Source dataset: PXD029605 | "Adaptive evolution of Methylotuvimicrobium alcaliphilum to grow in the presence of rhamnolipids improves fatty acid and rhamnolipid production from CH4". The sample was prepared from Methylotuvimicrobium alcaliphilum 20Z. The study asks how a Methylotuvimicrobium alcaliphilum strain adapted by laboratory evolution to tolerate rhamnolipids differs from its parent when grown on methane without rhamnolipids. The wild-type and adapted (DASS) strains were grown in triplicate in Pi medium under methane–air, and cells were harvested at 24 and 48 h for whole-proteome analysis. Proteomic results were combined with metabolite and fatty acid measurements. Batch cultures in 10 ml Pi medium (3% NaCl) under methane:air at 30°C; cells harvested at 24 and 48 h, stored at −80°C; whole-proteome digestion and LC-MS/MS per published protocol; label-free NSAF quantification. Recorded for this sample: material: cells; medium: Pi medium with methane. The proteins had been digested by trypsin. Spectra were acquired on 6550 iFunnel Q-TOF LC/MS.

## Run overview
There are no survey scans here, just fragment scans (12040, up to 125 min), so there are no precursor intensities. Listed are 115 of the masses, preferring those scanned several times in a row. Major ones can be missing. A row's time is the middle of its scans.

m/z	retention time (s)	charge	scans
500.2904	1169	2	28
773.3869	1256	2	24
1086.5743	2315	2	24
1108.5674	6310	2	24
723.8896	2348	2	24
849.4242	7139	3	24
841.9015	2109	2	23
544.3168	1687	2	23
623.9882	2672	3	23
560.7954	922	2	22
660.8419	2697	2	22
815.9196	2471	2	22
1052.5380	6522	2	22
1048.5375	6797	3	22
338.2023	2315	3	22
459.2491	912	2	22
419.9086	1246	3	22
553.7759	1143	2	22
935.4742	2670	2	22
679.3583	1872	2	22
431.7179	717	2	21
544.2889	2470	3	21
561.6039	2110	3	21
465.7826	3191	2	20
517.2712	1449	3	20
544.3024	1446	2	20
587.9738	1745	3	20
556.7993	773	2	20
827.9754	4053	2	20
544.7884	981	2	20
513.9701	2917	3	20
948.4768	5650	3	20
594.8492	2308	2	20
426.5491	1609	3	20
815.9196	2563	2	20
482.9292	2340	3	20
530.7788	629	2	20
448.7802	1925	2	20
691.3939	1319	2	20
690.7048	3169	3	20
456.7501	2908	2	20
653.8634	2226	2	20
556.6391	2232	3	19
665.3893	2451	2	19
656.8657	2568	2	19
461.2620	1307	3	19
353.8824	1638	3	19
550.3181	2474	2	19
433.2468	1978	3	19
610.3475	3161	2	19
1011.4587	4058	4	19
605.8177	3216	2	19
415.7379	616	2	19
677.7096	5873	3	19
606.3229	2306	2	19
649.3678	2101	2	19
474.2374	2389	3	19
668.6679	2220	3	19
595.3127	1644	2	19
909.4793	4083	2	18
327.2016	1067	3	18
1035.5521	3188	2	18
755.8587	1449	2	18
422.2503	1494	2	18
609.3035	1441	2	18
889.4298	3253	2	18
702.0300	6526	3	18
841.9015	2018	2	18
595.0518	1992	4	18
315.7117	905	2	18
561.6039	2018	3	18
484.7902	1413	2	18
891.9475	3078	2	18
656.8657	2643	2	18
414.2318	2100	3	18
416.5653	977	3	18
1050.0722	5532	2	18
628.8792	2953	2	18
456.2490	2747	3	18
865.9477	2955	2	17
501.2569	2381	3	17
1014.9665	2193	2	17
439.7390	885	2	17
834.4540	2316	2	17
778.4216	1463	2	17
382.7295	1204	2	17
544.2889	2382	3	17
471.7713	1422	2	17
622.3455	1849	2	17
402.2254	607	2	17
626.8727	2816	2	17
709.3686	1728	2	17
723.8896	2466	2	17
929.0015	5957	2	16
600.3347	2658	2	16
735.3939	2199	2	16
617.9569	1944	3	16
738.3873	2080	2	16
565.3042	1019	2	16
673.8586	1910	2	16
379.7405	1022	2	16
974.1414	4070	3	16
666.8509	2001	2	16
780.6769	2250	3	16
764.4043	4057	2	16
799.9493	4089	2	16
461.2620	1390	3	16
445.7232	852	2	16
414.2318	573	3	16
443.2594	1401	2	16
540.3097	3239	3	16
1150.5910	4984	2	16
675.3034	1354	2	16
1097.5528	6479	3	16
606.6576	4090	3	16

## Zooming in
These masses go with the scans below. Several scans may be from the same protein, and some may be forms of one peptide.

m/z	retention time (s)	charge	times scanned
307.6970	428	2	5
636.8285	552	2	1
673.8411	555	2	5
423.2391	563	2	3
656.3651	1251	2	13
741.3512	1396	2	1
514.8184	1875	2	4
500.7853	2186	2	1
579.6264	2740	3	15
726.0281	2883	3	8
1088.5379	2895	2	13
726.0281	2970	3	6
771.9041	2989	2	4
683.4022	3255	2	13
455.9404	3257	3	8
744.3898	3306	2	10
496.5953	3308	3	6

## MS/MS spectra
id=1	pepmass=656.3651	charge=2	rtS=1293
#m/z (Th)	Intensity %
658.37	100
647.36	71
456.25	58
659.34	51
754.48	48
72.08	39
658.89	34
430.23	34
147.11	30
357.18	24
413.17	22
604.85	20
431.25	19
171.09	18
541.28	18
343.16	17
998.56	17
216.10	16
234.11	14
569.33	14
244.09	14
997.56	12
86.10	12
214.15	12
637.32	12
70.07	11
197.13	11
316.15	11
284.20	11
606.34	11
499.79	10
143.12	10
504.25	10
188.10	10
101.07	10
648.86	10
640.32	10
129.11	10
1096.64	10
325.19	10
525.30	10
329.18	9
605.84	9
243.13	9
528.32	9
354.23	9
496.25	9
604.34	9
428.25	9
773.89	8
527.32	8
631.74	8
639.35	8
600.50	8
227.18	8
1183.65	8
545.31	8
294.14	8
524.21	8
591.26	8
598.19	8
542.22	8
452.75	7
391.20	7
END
Fragment assignments: 70.07 [immonium P] | 72.08 [immonium V] | 86.10 [immonium L/I] | 101.07 [a1] | 147.11 [y1] | 188.10 [a2] | 216.10 [b2] | 284.20 [internal-IGL] | 325.19 [internal-QPV] | 343.16 [internal-VDQ] | 413.17 [b4-NH3] | 647.36 [p-H2O++] | 754.48 [y7] | 997.56 [y9] | 1096.64 [y10] | 1183.65 [y11]
Candidate: QSVDQPVQIGLK (90%)
Source protein: ATP synthase subunit alpha (atpA, G4SWW7)

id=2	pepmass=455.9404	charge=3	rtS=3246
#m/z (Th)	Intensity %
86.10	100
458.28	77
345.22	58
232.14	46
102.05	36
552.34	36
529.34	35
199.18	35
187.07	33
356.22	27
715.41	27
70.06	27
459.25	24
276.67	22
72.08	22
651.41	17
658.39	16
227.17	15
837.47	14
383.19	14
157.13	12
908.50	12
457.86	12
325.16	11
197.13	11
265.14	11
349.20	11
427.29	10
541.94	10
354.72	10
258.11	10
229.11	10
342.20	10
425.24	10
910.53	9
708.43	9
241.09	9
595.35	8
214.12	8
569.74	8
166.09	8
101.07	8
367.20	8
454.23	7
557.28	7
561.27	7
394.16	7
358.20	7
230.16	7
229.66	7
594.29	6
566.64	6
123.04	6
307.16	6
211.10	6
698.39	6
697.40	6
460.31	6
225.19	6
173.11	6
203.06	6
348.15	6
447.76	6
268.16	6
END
Fragment assignments: 70.06 [immonium P] | 72.08 [immonium V] | 86.10 [immonium L/I] | 102.05 [immonium E] | 173.11 [y3++] | 187.07 [internal-GE] | 197.13 [internal-VP] | 199.18 [a2] | 227.17 [b2] | 229.66 [y4++] | 232.14 [y2] | 258.11 [internal-GEA] | 342.20 [internal-LEV] | 345.22 [y3] | 349.20 [y7-H2O++] | 356.22 [b3] | 447.76 [y9-NH3++] | 454.23 [internal-PVGEA] | 529.34 [y5] | 552.34 [b5] | 651.41 [b6] | 658.39 [y6] | 697.40 [y7-H2O] | 698.39 [y7-NH3] | 708.43 [b7] | 715.41 [y7] | 837.47 [b8] | 908.50 [b9]
Candidate: ILEVPVGEALLGR (99%)
Source protein: ATP synthase subunit alpha (atpA, G4SWW7)

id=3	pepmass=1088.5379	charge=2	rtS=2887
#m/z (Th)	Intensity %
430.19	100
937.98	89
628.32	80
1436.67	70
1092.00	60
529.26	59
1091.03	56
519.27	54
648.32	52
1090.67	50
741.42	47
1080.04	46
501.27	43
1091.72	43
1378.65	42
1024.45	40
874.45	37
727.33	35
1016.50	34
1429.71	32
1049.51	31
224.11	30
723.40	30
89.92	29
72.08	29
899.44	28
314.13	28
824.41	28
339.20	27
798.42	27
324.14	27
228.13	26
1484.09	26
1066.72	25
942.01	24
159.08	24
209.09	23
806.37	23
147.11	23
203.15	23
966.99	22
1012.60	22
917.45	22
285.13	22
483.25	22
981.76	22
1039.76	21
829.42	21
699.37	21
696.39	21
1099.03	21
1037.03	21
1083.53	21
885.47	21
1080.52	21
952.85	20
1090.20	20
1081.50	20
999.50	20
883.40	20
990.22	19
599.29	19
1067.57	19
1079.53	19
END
Fragment assignments: 72.08 [immonium V] | 147.11 [y1] | 228.13 [internal-VGA] | 430.19 [b5] | 501.27 [y5-H2O] | 519.27 [y5] | 529.26 [b6] | 628.32 [b7] | 648.32 [y6] | 723.40 [b8-H2O] | 741.42 [b8] | 798.42 [b9] | 824.41 [y15++] | 829.42 [b16++] | 885.47 [b10] | 937.98 [y18++] | 999.50 [y9] | 1079.53 [p-H2O++] | 1080.04 [p-NH3++] | 1378.65 [y12]
Candidate: DSVGAVVLGSYEHITEGDTVK (99%)
Source protein: ATP synthase subunit alpha (atpA, G4SWW7)

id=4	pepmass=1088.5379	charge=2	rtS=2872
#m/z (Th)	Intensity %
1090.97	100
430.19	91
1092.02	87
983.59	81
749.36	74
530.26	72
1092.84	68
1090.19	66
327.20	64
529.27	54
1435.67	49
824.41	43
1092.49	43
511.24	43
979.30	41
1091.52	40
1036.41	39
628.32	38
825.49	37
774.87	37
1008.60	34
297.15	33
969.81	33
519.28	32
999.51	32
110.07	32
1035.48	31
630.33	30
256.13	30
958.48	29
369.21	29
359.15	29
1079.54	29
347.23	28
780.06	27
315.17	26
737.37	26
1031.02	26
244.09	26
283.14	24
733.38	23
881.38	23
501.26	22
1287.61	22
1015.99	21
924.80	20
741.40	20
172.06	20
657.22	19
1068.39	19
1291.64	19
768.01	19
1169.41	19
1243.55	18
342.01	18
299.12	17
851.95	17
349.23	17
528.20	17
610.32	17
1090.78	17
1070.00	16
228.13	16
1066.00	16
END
Same precursor as scan 3 and at about the same time. Shared peaks include that scan's b5, b6, b7, y5, y9 and y15++.
Fragment assignments: 110.07 [immonium H] | 228.13 [internal-VGA] | 315.17 [internal-SVGA] | 327.20 [internal-VGAV] | 347.23 [y3] | 359.15 [b4] | 430.19 [b5] | 501.26 [y5-H2O] | 511.24 [b6-H2O] | 519.28 [y5] | 529.27 [b6] | 610.32 [b7-H2O] | 628.32 [b7] | 741.40 [b8] | 749.36 [y7] | 774.87 [y14++] | 824.41 [y15++] | 999.51 [y9] | 1031.02 [y20++] | 1079.54 [p-H2O++] | 1435.67 [y13]
Candidate: DSVGAVVLGSYEHITEGDTVK (99%)
Source protein: ATP synthase subunit alpha (atpA, G4SWW7)

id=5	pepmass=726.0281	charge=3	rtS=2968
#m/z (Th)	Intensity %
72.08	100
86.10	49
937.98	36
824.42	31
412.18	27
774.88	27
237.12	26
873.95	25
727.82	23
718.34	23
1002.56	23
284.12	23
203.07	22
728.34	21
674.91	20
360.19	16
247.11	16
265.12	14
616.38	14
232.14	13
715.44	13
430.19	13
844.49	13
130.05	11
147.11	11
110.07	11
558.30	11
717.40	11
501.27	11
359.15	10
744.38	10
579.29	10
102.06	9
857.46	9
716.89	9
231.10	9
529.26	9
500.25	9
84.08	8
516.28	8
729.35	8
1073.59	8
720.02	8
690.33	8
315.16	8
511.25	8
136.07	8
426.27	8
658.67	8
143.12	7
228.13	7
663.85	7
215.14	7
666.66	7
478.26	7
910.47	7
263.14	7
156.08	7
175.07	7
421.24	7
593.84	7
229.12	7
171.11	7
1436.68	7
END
The same neutral mass as scan 3, at another charge. Recurring here: that scan's b5, b6, y1, y15++ and y18++.
Fragment assignments: 72.08 [immonium V] | 84.08 [immonium K-NH3] | 86.10 [immonium L/I] | 102.06 [immonium E] | 110.07 [immonium H] | 136.07 [immonium Y] | 143.12 [internal-AV-CO] | 147.11 [y1] | 171.11 [internal-AV] | 175.07 [a2] | 203.07 [b2] | 215.14 [internal-IT] | 231.10 [internal-TE] | 284.12 [b3-H2O] | 315.16 [internal-SVGA] | 359.15 [b4] | 412.18 [b5-H2O] | 430.19 [b5] | 500.25 [y9++] | 501.27 [y5-H2O] | 511.25 [b6-H2O] | 529.26 [b6] | 718.34 [y13++] | 720.02 [p-H2O+++] | 774.88 [y14++] | 824.42 [y15++] | 873.95 [y16++] | 937.98 [y18++]
Candidate: DSVGAVVLGSYEHITEGDTVK (90%)
Source protein: ATP synthase subunit alpha (atpA, G4SWW7)
Probable second peptide in the scan: YTLAGTEVSALLGR, charge 2, m/z 725.90; its peaks: 232.14 [y2] | 265.12 [b2] | 616.38 [y6] | 715.44 [y7] | 844.49 [y8] | 1002.56 [y10] | 1073.59 [y11]

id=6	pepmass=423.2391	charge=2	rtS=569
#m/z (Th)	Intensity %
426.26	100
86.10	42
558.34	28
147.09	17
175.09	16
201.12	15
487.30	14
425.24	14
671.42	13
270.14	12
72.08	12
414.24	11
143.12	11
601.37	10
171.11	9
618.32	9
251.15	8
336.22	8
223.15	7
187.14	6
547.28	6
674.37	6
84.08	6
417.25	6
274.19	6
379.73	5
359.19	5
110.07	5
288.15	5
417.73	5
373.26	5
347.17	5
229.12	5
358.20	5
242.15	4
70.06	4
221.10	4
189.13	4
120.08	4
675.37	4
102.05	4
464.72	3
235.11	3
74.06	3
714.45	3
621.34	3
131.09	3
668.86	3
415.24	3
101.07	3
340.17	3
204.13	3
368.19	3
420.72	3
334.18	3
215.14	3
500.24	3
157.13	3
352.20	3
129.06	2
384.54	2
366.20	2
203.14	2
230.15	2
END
Fragment assignments: 72.08 [immonium V] | 86.10 [immonium L/I] | 270.14 [b3-H2O] | 274.19 [y2] | 288.15 [b3] | 336.22 [y6++] | 359.19 [b4] | 373.26 [y3] | 379.73 [y7++] | 414.24 [p-H2O++] | 487.30 [y4] | 558.34 [y5] | 671.42 [y6]
Candidate: SSIANVVR (90%)
Source protein: ATP synthase subunit alpha (atpA, G4SWW7)

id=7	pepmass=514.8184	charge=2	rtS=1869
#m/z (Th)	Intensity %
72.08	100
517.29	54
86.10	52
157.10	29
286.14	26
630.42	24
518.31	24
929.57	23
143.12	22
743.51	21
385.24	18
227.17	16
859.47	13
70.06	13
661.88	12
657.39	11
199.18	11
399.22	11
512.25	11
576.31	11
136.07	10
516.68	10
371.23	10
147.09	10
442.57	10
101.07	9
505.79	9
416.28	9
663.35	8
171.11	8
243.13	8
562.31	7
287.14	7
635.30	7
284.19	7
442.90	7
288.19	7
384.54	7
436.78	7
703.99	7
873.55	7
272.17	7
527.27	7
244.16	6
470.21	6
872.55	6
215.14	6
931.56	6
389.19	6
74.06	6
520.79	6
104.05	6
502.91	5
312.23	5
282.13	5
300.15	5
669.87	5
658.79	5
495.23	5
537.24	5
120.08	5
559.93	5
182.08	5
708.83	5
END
Fragment assignments: 72.08 [immonium V] | 74.06 [immonium T] | 86.10 [immonium L/I] | 157.10 [b2] | 286.14 [b3] | 371.23 [a4] | 385.24 [internal-LITG] | 399.22 [b4] | 416.28 [y4] | 436.78 [y8++] | 630.42 [y6] | 743.51 [y7] | 872.55 [y8] | 929.57 [y9]
Candidate: VGELITGIVK (99%)
Source protein: Transcription termination/antitermination protein NusA (nusA, G4T3D4)

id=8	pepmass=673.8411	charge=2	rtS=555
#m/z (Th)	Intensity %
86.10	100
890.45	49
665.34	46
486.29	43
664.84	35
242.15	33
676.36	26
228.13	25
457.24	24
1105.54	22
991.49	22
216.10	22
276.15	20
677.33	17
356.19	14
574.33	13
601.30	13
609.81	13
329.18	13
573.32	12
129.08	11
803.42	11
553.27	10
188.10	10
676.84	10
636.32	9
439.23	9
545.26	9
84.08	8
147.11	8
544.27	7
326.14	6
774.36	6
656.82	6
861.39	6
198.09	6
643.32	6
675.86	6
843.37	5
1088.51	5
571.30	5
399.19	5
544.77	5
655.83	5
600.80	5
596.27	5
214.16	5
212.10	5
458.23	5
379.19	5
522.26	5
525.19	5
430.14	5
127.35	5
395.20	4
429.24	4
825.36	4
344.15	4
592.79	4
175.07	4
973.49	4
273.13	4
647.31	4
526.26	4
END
Fragment assignments: 84.08 [immonium K-NH3] | 86.10 [immonium L/I] | 147.11 [y1] | 188.10 [internal-NT-CO] | 198.09 [internal-NT-H2O] | 214.16 [a3] | 216.10 [internal-NT] | 228.13 [internal-IN] | 242.15 [b3] | 276.15 [y2] | 329.18 [y6-NH3++] | 356.19 [b4] | 429.24 [a5] | 439.23 [b5-H2O] | 457.24 [b5] | 486.29 [y4] | 526.26 [b6-H2O] | 544.27 [b6] | 544.77 [y10-NH3++] | 553.27 [y10++] | 573.32 [y5] | 600.80 [y11-H2O++] | 601.30 [y11-NH3++] | 609.81 [y11++] | 636.32 [y12-H2O++] | 664.84 [p-H2O++] | 665.34 [p-NH3++] | 774.36 [b8] | 803.42 [y7] | 843.37 [b9-H2O] | 861.39 [b9] | 890.45 [y8] | 973.49 [y9-H2O] | 991.49 [y9] | 1088.51 [y10-NH3] | 1105.54 [y10]
Candidate: GAINTSETSPIEK (99%)
Source protein: ATP synthase subunit alpha (atpA, G4SWW7)

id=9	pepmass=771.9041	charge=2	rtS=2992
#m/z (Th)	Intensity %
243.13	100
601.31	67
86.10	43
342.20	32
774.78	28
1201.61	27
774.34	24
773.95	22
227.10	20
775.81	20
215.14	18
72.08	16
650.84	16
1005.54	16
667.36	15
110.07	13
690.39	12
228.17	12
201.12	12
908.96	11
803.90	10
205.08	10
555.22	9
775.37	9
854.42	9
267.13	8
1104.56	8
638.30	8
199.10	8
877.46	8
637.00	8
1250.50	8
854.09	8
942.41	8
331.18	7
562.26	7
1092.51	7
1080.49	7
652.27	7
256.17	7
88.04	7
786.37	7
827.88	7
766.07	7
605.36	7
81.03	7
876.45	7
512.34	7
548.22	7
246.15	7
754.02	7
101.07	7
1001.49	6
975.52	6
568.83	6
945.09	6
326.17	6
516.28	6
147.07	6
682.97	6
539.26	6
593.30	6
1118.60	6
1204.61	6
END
Fragment assignments: 72.08 [immonium V] | 86.10 [immonium L/I] | 215.14 [a2] | 227.10 [internal-PE] | 243.13 [b2] | 342.20 [b3] | 601.31 [y11++] | 650.84 [y12++] | 667.36 [b6] | 690.39 [y6] | 876.45 [y8] | 975.52 [y9] | 1104.56 [y10] | 1201.61 [y11]
Candidate: LEVPEVGEGMIEIK (90%)
Source protein: Transcription termination/antitermination protein NusA (nusA, G4T3D4)

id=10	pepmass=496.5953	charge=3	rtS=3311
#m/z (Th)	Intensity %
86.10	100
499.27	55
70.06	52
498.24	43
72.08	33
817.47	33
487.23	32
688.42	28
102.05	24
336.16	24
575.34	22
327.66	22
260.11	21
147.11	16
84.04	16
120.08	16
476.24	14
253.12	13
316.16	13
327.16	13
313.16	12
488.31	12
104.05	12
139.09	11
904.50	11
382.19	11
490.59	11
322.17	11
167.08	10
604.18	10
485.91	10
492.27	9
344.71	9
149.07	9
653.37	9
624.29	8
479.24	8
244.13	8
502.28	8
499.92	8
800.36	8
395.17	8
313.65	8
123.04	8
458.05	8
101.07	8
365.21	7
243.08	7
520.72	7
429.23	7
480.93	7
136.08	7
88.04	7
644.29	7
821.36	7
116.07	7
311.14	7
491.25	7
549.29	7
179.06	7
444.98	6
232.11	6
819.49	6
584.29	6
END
Fragment assignments: 70.06 [immonium P] | 84.04 [immonium E-H2O] | 86.10 [immonium L/I] | 88.04 [immonium D] | 101.07 [immonium Q] | 102.05 [immonium E] | 104.05 [immonium M] | 147.11 [y1] | 232.11 [a2] | 243.08 [b2-NH3] | 260.11 [b2] | 344.71 [y6++] | 487.23 [b4] | 488.31 [y4] | 490.59 [p-H2O+++] | 492.27 [y9-H2O++] | 549.29 [y10-H2O++] | 575.34 [y5] | 584.29 [b5] | 688.42 [y6] | 800.36 [b7] | 817.47 [y7] | 904.50 [y8]
Candidate: MQLNPSEISDLIK (99%)
Source protein: ATP synthase subunit alpha (atpA, G4SWW7)

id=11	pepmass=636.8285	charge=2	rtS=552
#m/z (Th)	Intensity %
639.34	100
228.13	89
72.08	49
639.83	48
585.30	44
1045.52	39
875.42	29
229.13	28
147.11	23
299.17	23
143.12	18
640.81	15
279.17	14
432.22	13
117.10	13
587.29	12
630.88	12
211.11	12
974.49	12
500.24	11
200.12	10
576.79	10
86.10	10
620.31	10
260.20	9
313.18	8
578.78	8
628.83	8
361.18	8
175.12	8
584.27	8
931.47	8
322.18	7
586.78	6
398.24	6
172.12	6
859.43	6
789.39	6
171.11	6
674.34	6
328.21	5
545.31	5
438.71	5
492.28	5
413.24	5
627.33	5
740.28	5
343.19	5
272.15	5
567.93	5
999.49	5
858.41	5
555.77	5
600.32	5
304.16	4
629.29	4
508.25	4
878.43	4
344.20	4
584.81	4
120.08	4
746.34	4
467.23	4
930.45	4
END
Fragment assignments: 72.08 [immonium V] | 86.10 [immonium L/I] | 175.12 [y1] | 211.11 [b2-NH3] | 228.13 [b2] | 299.17 [b3] | 304.16 [y2] | 361.18 [y3] | 398.24 [b4] | 432.22 [y4] | 545.31 [y5] | 578.78 [y11-NH3++] | 587.29 [y11++] | 674.34 [y6] | 858.41 [y8-NH3] | 875.42 [y8] | 974.49 [y9] | 1045.52 [y10]
Candidate: VQAVSNELAGER (99%)
Source protein: Transcription termination/antitermination protein NusA (nusA, G4T3D4)

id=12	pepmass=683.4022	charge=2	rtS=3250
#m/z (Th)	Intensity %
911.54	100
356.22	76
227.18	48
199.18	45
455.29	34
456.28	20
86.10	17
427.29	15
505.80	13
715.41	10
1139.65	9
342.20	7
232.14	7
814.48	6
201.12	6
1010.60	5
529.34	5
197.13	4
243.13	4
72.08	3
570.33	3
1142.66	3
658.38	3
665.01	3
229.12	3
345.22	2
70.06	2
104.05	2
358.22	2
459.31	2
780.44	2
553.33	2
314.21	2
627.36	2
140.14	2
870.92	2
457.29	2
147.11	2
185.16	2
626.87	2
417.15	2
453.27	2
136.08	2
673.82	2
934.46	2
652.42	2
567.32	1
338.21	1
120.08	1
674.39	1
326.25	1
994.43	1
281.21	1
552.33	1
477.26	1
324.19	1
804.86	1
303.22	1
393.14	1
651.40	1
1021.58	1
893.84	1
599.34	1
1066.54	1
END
The same neutral mass as scan 2, in a different charge state and at about the same time. Shared peaks include that scan's b3, b5, b6, y2, y3, y5, y6 and y7.
Fragment assignments: 70.06 [immonium P] | 72.08 [immonium V] | 86.10 [immonium L/I] | 199.18 [a2] | 227.18 [b2] | 232.14 [y2] | 338.21 [b3-H2O] | 342.20 [internal-LEV] | 345.22 [y3] | 356.22 [b3] | 427.29 [a4] | 455.29 [b4] | 456.28 [y9++] | 505.80 [y10++] | 529.34 [y5] | 552.33 [b5] | 570.33 [y11++] | 626.87 [y12++] | 651.40 [b6] | 658.38 [y6] | 674.39 [p-H2O++] | 715.41 [y7] | 814.48 [y8] | 911.54 [y9] | 1010.60 [y10] | 1021.58 [b10] | 1139.65 [y11]
Candidate: ILEVPVGEALLGR (99%)
Source protein: ATP synthase subunit alpha (atpA, G4SWW7)

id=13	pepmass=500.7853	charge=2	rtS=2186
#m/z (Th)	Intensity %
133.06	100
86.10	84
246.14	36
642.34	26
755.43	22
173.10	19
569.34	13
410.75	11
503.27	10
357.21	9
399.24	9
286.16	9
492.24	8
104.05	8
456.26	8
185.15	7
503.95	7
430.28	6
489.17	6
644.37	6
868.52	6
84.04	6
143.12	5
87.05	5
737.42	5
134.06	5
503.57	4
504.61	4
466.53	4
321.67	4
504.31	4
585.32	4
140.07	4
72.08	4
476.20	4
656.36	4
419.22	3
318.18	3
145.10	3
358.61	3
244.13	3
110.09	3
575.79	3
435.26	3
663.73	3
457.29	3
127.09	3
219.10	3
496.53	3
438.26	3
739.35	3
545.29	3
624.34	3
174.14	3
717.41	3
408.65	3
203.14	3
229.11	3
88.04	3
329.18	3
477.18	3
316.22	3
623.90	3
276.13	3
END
Fragment assignments: 72.08 [immonium V] | 86.10 [immonium L/I] | 87.05 [immonium N] | 133.06 [y1] | 145.10 [a2] | 229.11 [y2-NH3] | 246.14 [y2] | 357.21 [b4] | 545.29 [y5] | 624.34 [b7-H2O] | 642.34 [b7] | 644.37 [y6] | 737.42 [b8-H2O] | 755.43 [b8] | 868.52 [b9]
Candidate: TAIAVDAIIN (98%)
Source protein: ATP synthase subunit alpha (atpA, G4SWW7)

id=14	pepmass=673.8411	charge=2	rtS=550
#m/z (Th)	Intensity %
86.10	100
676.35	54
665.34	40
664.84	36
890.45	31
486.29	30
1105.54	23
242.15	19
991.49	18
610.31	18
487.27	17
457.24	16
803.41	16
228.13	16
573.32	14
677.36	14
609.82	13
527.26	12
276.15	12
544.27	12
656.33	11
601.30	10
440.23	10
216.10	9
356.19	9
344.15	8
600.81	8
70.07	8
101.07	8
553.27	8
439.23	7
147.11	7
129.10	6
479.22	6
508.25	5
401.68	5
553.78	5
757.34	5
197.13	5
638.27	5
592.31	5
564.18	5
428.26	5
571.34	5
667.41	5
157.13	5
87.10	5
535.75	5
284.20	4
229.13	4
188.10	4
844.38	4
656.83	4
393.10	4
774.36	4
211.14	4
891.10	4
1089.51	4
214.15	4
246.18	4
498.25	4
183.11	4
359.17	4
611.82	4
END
The same precursor as scan 8 and at about the same time. Shared peaks include scan 8's y4, y5, y7, y8, y9, y10, y10++ and y11++.
Fragment assignments: 70.07 [immonium P] | 86.10 [immonium L/I] | 87.10 [immonium L/I isotope] | 101.07 [a2] | 129.10 [y1-H2O] | 147.11 [y1] | 188.10 [internal-NT-CO] | 211.14 [internal-PI] | 214.15 [a3] | 216.10 [internal-NT] | 228.13 [internal-IN] | 242.15 [b3] | 276.15 [y2] | 356.19 [b4] | 439.23 [b5-H2O] | 457.24 [b5] | 486.29 [y4] | 544.27 [b6] | 553.27 [y10++] | 573.32 [y5] | 600.81 [y11-H2O++] | 601.30 [y11-NH3++] | 609.82 [y11++] | 610.31 [y11++ isotope] | 664.84 [p-H2O++] | 665.34 [p-H2O++ isotope] | 757.34 [b8-NH3] | 774.36 [b8] | 803.41 [y7] | 890.45 [y8] | 991.49 [y9] | 1105.54 [y10]
Candidate: GAINTSETSPIEK (99%)
Source protein: ATP synthase subunit alpha (atpA, G4SWW7)

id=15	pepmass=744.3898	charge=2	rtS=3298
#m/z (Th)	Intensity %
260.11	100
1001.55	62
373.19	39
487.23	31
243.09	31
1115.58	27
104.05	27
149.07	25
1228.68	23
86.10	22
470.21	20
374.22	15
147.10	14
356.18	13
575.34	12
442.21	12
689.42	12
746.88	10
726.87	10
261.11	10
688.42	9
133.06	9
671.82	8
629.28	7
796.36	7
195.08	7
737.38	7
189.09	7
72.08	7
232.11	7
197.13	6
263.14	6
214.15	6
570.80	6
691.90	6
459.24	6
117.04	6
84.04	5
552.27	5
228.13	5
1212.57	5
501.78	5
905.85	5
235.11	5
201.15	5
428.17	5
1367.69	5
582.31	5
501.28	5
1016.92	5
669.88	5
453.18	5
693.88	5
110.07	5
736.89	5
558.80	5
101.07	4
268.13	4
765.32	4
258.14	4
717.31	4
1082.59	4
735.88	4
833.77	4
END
The same neutral mass as scan 10, at another charge and at about the same time. The peaks in common include scan 10's b2, b4, y5 and y6.
Fragment assignments: 84.04 [immonium E-H2O] | 86.10 [immonium L/I] | 104.05 [immonium M] | 228.13 [internal-LN] | 232.11 [a2] | 260.11 [b2] | 373.19 [b3] | 459.24 [a4] | 470.21 [b4-NH3] | 487.23 [b4] | 501.28 [y9++] | 501.78 [y9++ isotope] | 575.34 [y5] | 629.28 [internal-PSEISD] | 669.88 [y12-H2O++] | 688.42 [y6] | 735.88 [p-NH3++] | 1001.55 [y9] | 1115.58 [y10] | 1228.68 [y11]
Candidate: MQLNPSEISDLIK (90%)
Source protein: ATP synthase subunit alpha (atpA, G4SWW7)

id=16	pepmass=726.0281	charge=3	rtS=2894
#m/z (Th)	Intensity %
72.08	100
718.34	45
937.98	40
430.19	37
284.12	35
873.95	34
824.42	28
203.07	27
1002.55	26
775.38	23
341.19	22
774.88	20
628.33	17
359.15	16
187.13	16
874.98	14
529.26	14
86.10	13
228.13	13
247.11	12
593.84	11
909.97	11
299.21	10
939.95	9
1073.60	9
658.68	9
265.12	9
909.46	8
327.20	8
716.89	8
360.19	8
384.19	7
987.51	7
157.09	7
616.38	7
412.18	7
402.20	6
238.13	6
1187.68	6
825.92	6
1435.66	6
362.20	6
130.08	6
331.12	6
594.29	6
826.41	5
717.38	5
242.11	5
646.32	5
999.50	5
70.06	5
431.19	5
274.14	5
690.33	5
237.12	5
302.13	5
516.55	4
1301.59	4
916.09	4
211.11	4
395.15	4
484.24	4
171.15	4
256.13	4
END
The same precursor as scan 5. Recurring here: that scan's b4, b5, b6, y13++, y14++, y15++, y16++ and y18++.
Fragment assignments: 72.08 [immonium V] | 86.10 [immonium L/I] | 130.08 [y1-NH3] | 203.07 [b2] | 228.13 [internal-VGA] | 274.14 [a3] | 284.12 [b3-H2O] | 302.13 [b3] | 359.15 [b4] | 402.20 [a5] | 412.18 [b5-H2O] | 430.19 [b5] | 529.26 [b6] | 628.33 [b7] | 646.32 [y11++] | 658.68 [y19+++] | 718.34 [y13++] | 774.88 [y14++] | 775.38 [y14++ isotope] | 824.42 [y15++] | 873.95 [y16++] | 909.46 [y17++] | 909.97 [y17++ isotope] | 937.98 [y18++] | 987.51 [y19++] | 999.50 [y9] | 1435.66 [y13]
Candidate: DSVGAVVLGSYEHITEGDTVK (90%)
Source protein: ATP synthase subunit alpha (atpA, G4SWW7)

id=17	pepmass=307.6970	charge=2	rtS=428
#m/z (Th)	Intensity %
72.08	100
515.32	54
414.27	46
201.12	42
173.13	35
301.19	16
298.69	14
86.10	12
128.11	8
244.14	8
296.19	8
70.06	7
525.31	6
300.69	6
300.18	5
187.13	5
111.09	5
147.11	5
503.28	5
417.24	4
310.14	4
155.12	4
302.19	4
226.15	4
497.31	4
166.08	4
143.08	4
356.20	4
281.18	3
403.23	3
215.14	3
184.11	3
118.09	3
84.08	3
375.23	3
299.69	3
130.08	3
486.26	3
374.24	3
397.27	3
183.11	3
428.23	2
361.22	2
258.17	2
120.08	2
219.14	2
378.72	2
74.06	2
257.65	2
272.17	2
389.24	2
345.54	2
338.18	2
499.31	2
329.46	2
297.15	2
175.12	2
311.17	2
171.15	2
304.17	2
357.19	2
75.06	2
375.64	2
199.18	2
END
Fragment assignments: nothing assigned
Candidate: unknown

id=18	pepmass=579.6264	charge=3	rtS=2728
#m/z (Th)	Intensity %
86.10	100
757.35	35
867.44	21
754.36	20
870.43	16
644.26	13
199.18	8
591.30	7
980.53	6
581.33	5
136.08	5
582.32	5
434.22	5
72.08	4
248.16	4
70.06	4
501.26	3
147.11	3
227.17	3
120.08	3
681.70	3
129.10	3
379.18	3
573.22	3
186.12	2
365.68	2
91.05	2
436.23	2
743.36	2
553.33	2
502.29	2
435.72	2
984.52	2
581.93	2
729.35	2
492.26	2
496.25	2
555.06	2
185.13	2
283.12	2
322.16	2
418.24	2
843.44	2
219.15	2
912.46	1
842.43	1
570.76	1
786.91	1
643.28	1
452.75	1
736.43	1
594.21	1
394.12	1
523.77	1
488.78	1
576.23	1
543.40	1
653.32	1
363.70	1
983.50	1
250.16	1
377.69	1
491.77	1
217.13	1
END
Fragment assignments: 86.10 [immonium L/I] | 129.10 [y1-H2O] | 136.08 [immonium Y] | 147.11 [y1] | 185.13 [internal-AL] | 199.18 [internal-LI-CO] | 227.17 [internal-LI] | 248.16 [y2] | 377.69 [y6++] | 379.18 [b7++] | 394.12 [internal-YDD] | 434.22 [y7++] | 435.72 [b8++] | 492.26 [b9++] | 573.22 [b5] | 591.30 [y5] | 644.26 [b6] | 729.35 [a7] | 754.36 [y6] | 757.35 [b7] | 842.43 [a8] | 843.44 [a8 isotope] | 867.44 [y7] | 870.43 [b8] | 980.53 [y8]
Candidate: DRGEDALIIYDDLTK (99%)
Source protein: ATP synthase subunit alpha (atpA, G4SWW7)

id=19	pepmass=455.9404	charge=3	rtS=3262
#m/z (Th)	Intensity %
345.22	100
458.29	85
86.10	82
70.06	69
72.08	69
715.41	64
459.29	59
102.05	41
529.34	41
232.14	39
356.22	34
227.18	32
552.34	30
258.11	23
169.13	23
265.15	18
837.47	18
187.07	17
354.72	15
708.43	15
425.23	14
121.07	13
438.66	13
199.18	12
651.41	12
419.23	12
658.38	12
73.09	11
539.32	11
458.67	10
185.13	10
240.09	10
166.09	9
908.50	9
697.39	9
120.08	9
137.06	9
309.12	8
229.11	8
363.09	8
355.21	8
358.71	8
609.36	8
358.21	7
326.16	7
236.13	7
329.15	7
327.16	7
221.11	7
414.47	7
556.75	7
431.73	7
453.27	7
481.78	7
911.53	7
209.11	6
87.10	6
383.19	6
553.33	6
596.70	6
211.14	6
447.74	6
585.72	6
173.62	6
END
The same precursor as scan 2 and at about the same time. Recurring here: scan 2's b7, b8, b9, y2, y3, y5, y6 and y7.
Fragment assignments: 70.06 [immonium P] | 72.08 [immonium V] | 86.10 [immonium L/I] | 102.05 [immonium E] | 185.13 [internal-AL] | 187.07 [internal-GE] | 199.18 [a2] | 227.18 [b2] | 232.14 [y2] | 240.09 [internal-GEA-H2O] | 258.11 [internal-GEA] | 345.22 [y3] | 356.22 [b3] | 358.21 [y7++] | 529.34 [y5] | 552.34 [b5] | 651.41 [b6] | 658.38 [y6] | 697.39 [y7-H2O] | 708.43 [b7] | 715.41 [y7] | 837.47 [b8] | 908.50 [b9] | 911.53 [y9]
Candidate: ILEVPVGEALLGR (99%)
Source protein: ATP synthase subunit alpha (atpA, G4SWW7)

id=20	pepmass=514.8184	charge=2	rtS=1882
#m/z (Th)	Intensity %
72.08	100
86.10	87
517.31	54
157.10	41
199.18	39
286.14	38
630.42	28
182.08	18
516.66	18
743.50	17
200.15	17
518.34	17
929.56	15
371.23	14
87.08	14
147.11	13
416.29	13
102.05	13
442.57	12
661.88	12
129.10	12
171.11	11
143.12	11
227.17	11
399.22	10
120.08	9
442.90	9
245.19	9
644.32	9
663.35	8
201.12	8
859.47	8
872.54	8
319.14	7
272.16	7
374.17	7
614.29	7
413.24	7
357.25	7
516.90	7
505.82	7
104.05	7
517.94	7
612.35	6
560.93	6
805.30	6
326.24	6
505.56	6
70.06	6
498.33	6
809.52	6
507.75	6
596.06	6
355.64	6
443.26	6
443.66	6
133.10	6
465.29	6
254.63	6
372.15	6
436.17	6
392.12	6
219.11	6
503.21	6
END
Same precursor as scan 7 and at about the same time. Shared peaks include that scan's b2, b3, b4, y4, y6, y7, y8 and y9.
Fragment assignments: 72.08 [immonium V] | 86.10 [immonium L/I] | 102.05 [immonium E] | 129.10 [a2] | 143.12 [internal-GI-CO] | 147.11 [y1] | 157.10 [b2] | 171.11 [internal-GI] | 199.18 [internal-LI-CO] | 227.17 [internal-LI] | 286.14 [b3] | 371.23 [a4] | 399.22 [b4] | 413.24 [internal-GELI] | 416.29 [y4] | 465.29 [y9++] | 505.82 [p-H2O++] | 630.42 [y6] | 743.50 [y7] | 872.54 [y8] | 929.56 [y9]
Candidate: VGELITGIVK (99%)
Source protein: Transcription termination/antitermination protein NusA (nusA, G4T3D4)

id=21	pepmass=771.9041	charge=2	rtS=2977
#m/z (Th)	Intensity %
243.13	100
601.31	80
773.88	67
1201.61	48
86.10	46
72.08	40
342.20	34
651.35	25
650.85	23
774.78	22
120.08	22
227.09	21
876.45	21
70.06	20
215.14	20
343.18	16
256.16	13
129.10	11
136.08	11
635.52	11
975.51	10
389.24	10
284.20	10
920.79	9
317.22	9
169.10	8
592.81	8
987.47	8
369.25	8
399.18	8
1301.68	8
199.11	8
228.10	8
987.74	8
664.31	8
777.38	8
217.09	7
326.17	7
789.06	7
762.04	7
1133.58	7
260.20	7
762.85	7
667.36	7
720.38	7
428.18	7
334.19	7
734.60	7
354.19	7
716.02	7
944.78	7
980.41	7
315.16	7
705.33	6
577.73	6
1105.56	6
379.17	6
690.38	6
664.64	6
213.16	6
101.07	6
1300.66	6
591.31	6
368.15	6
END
Same precursor as scan 9 and at about the same time. Recurring here: that scan's b3, b6, y6, y8, y9, y11, y11++ and y12++.
Fragment assignments: 70.06 [immonium P] | 72.08 [immonium V] | 86.10 [immonium L/I] | 215.14 [a2] | 243.13 [b2] | 260.20 [y2] | 326.17 [internal-EVP] | 342.20 [b3] | 389.24 [y3] | 592.81 [y11-NH3++] | 601.31 [y11++] | 650.85 [y12++] | 651.35 [y12++ isotope] | 667.36 [b6] | 690.38 [y6] | 876.45 [y8] | 975.51 [y9] | 1201.61 [y11] | 1300.66 [y12]
Candidate: LEVPEVGEGMIEIK (99%)
Source protein: Transcription termination/antitermination protein NusA (nusA, G4T3D4)

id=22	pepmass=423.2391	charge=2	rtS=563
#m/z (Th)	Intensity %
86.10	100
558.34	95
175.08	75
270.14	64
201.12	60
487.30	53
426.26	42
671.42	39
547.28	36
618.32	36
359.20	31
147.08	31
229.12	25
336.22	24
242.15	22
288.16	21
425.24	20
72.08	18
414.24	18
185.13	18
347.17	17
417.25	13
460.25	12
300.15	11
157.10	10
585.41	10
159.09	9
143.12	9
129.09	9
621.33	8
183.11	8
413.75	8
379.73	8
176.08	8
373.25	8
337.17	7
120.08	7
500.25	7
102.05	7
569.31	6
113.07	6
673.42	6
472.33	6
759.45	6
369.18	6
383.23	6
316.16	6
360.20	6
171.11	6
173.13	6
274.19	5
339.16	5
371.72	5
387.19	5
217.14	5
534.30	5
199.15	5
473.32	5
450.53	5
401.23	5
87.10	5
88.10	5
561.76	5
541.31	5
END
Same precursor as scan 6 and at about the same time. Shared peaks include scan 6's b4, y2, y3, y4, y5, y6, y6++ and y7++.
Fragment assignments: 72.08 [immonium V] | 86.10 [immonium L/I] | 147.08 [a2] | 183.11 [internal-SI-H2O] | 185.13 [internal-IA] | 199.15 [internal-VV] | 201.12 [internal-SI] | 270.14 [b3-H2O] | 274.19 [y2] | 288.16 [b3] | 336.22 [y6++] | 359.20 [b4] | 373.25 [y3] | 379.73 [y7++] | 414.24 [p-H2O++] | 487.30 [y4] | 541.31 [y5-NH3] | 558.34 [y5] | 671.42 [y6]
Candidate: SSIANVVR (90%)
Source protein: ATP synthase subunit alpha (atpA, G4SWW7)

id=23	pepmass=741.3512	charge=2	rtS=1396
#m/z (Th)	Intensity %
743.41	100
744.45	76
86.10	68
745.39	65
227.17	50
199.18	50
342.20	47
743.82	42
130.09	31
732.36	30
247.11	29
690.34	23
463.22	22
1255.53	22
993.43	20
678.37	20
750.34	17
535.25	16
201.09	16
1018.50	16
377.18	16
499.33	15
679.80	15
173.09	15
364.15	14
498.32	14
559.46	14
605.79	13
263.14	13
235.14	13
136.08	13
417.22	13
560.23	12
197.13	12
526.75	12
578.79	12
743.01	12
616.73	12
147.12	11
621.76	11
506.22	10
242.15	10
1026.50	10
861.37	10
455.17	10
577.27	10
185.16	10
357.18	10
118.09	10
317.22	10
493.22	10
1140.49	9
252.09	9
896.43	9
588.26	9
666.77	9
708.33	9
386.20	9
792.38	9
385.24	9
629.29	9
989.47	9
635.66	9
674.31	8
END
Fragment assignments: 86.10 [immonium L/I] | 199.18 [a2] | 227.17 [b2] | 342.20 [b3] | 386.20 [y3-H2O] | 535.25 [y4] | 732.36 [b6] | 750.34 [y7] | 861.37 [y8-NH3] | 993.43 [y9] | 1140.49 [y10] | 1255.53 [y11]
Candidate: LIDFDQAGSMEQK (90%)
Source protein: Sulfate adenylyltransferase subunit 2 (cysD, G4T0D9)
Probable second peptide in the scan: AEYVNITDDEALK, charge 2, m/z 740.86; its peaks: 201.09 [b2] | 364.15 [b3] | 463.22 [b4] | 690.34 [b6] | 1018.50 [y9]

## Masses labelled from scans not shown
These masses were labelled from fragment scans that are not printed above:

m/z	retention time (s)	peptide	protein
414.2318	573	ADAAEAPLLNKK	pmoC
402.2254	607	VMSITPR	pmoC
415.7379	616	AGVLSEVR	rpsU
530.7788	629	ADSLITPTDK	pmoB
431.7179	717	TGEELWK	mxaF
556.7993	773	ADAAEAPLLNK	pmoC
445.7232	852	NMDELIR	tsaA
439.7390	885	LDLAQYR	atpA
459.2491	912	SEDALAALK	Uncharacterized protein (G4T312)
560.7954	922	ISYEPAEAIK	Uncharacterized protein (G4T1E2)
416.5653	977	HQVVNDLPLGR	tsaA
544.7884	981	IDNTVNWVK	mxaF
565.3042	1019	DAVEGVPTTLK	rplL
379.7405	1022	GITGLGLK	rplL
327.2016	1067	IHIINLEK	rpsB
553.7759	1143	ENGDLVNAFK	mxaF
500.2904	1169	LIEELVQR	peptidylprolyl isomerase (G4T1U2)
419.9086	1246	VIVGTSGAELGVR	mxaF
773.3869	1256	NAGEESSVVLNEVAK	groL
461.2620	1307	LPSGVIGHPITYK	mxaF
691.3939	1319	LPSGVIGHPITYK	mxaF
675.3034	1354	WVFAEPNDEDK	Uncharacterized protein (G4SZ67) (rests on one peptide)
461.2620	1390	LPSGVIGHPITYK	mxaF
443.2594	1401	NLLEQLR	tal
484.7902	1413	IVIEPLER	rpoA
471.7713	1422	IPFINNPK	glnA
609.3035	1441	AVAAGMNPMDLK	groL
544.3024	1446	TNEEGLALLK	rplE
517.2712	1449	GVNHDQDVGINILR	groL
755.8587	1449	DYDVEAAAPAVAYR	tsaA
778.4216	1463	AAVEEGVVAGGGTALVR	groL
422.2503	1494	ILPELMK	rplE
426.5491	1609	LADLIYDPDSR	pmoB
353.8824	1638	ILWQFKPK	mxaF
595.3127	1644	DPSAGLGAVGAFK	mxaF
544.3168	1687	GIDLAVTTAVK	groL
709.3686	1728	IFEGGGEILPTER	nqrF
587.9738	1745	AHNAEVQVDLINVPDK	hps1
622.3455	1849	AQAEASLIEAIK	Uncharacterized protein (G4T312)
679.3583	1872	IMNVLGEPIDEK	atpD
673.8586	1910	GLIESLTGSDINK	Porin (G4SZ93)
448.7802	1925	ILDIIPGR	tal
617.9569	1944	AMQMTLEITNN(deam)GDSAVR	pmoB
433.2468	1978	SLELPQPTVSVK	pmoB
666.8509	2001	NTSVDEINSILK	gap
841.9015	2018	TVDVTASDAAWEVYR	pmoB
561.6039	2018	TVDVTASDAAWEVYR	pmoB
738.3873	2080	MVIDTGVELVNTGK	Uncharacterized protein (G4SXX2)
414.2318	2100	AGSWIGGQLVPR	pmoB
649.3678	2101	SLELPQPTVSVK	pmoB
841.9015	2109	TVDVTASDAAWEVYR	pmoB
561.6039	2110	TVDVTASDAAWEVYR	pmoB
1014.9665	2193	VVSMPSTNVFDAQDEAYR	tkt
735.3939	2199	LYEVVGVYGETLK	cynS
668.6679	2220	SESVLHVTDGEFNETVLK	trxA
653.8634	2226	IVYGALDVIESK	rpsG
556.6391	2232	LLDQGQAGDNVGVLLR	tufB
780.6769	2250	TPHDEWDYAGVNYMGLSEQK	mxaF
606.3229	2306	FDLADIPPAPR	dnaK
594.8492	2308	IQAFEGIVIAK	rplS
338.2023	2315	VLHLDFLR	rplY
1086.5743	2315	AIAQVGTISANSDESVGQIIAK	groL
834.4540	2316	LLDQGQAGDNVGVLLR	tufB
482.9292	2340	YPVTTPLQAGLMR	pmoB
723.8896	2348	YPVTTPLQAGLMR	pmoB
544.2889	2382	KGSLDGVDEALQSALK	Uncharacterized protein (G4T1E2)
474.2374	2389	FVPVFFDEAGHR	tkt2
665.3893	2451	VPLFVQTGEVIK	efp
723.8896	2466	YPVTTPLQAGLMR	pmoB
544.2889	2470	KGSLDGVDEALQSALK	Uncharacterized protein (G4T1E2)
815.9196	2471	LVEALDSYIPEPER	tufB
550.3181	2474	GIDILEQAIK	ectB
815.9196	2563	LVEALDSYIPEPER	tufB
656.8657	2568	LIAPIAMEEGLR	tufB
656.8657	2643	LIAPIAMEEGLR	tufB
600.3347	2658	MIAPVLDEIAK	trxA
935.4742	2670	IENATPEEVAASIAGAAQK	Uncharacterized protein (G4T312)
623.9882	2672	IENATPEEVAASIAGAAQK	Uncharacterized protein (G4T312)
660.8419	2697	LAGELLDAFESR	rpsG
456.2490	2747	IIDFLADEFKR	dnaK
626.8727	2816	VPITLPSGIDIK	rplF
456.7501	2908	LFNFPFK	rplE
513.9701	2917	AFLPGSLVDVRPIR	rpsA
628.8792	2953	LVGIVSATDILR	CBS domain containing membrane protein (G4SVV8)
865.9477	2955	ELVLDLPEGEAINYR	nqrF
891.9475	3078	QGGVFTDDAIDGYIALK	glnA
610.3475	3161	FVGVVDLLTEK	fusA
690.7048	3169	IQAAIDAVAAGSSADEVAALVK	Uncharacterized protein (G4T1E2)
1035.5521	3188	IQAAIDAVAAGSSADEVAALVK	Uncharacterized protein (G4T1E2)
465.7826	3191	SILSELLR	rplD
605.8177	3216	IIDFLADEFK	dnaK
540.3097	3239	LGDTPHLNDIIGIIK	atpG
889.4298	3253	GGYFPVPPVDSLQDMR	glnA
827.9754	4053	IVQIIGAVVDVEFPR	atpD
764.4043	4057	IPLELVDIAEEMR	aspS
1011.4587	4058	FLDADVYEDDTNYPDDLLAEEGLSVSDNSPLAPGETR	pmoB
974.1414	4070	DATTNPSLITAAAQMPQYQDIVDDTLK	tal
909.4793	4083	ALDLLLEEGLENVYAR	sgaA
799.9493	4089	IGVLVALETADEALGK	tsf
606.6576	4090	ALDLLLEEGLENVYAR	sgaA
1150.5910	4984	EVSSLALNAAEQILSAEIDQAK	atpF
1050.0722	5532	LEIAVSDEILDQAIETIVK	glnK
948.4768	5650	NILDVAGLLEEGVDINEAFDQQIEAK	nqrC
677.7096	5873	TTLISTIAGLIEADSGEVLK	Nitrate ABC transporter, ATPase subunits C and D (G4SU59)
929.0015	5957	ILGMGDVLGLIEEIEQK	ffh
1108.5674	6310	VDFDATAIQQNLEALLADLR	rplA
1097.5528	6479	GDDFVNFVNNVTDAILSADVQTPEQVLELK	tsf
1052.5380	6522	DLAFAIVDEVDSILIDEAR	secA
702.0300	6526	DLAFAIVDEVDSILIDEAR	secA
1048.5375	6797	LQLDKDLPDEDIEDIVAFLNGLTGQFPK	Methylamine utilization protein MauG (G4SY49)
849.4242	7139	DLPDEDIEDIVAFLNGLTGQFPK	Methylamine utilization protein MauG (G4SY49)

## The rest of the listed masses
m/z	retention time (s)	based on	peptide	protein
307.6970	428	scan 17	unlabelled	-
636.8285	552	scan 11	VQAVSNELAGER	nusA
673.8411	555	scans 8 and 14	GAINTSETSPIEK	atpA
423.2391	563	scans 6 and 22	SSIANVVR	atpA
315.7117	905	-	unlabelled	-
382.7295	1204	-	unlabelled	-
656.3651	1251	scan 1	QSVDQPVQIGLK	atpA
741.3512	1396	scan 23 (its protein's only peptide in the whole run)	LIDFDQAGSMEQK	cysD (rests on one peptide)
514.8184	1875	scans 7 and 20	VGELITGIVK	nusA
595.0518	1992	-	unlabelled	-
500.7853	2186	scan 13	TAIAVDAIIN	atpA
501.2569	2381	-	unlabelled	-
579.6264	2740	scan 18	DRGEDALIIYDDLTK	atpA
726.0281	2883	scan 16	DSVGAVVLGSYEHITEGDTVK	atpA
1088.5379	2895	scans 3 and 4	DSVGAVVLGSYEHITEGDTVK	atpA
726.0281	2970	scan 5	DSVGAVVLGSYEHITEGDTVK	atpA
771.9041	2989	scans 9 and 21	LEVPEVGEGMIEIK	nusA
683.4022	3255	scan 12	ILEVPVGEALLGR	atpA
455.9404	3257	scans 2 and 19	ILEVPVGEALLGR	atpA
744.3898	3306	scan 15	MQLNPSEISDLIK	atpA
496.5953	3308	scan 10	MQLNPSEISDLIK	atpA

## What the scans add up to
- Scans 1, 2, 3, 4, 5, 6, 8, 10, 12, 13, 14, 15, 16, 18, 19 and 22: 8 peptides of ATP synthase subunit alpha (atpA, G4SWW7). These scans cover residues 1-13, 69-89, 94-106, 119-131, 140-151, 176-185, 203-210 and 251-265 of its 513 residues.
- Scans 7, 9, 11, 20 and 21: 3 peptides of Transcription termination/antitermination protein NusA (nusA, G4T3D4). These scans cover residues 142-151, 219-232 and 267-278 of its 506 residues.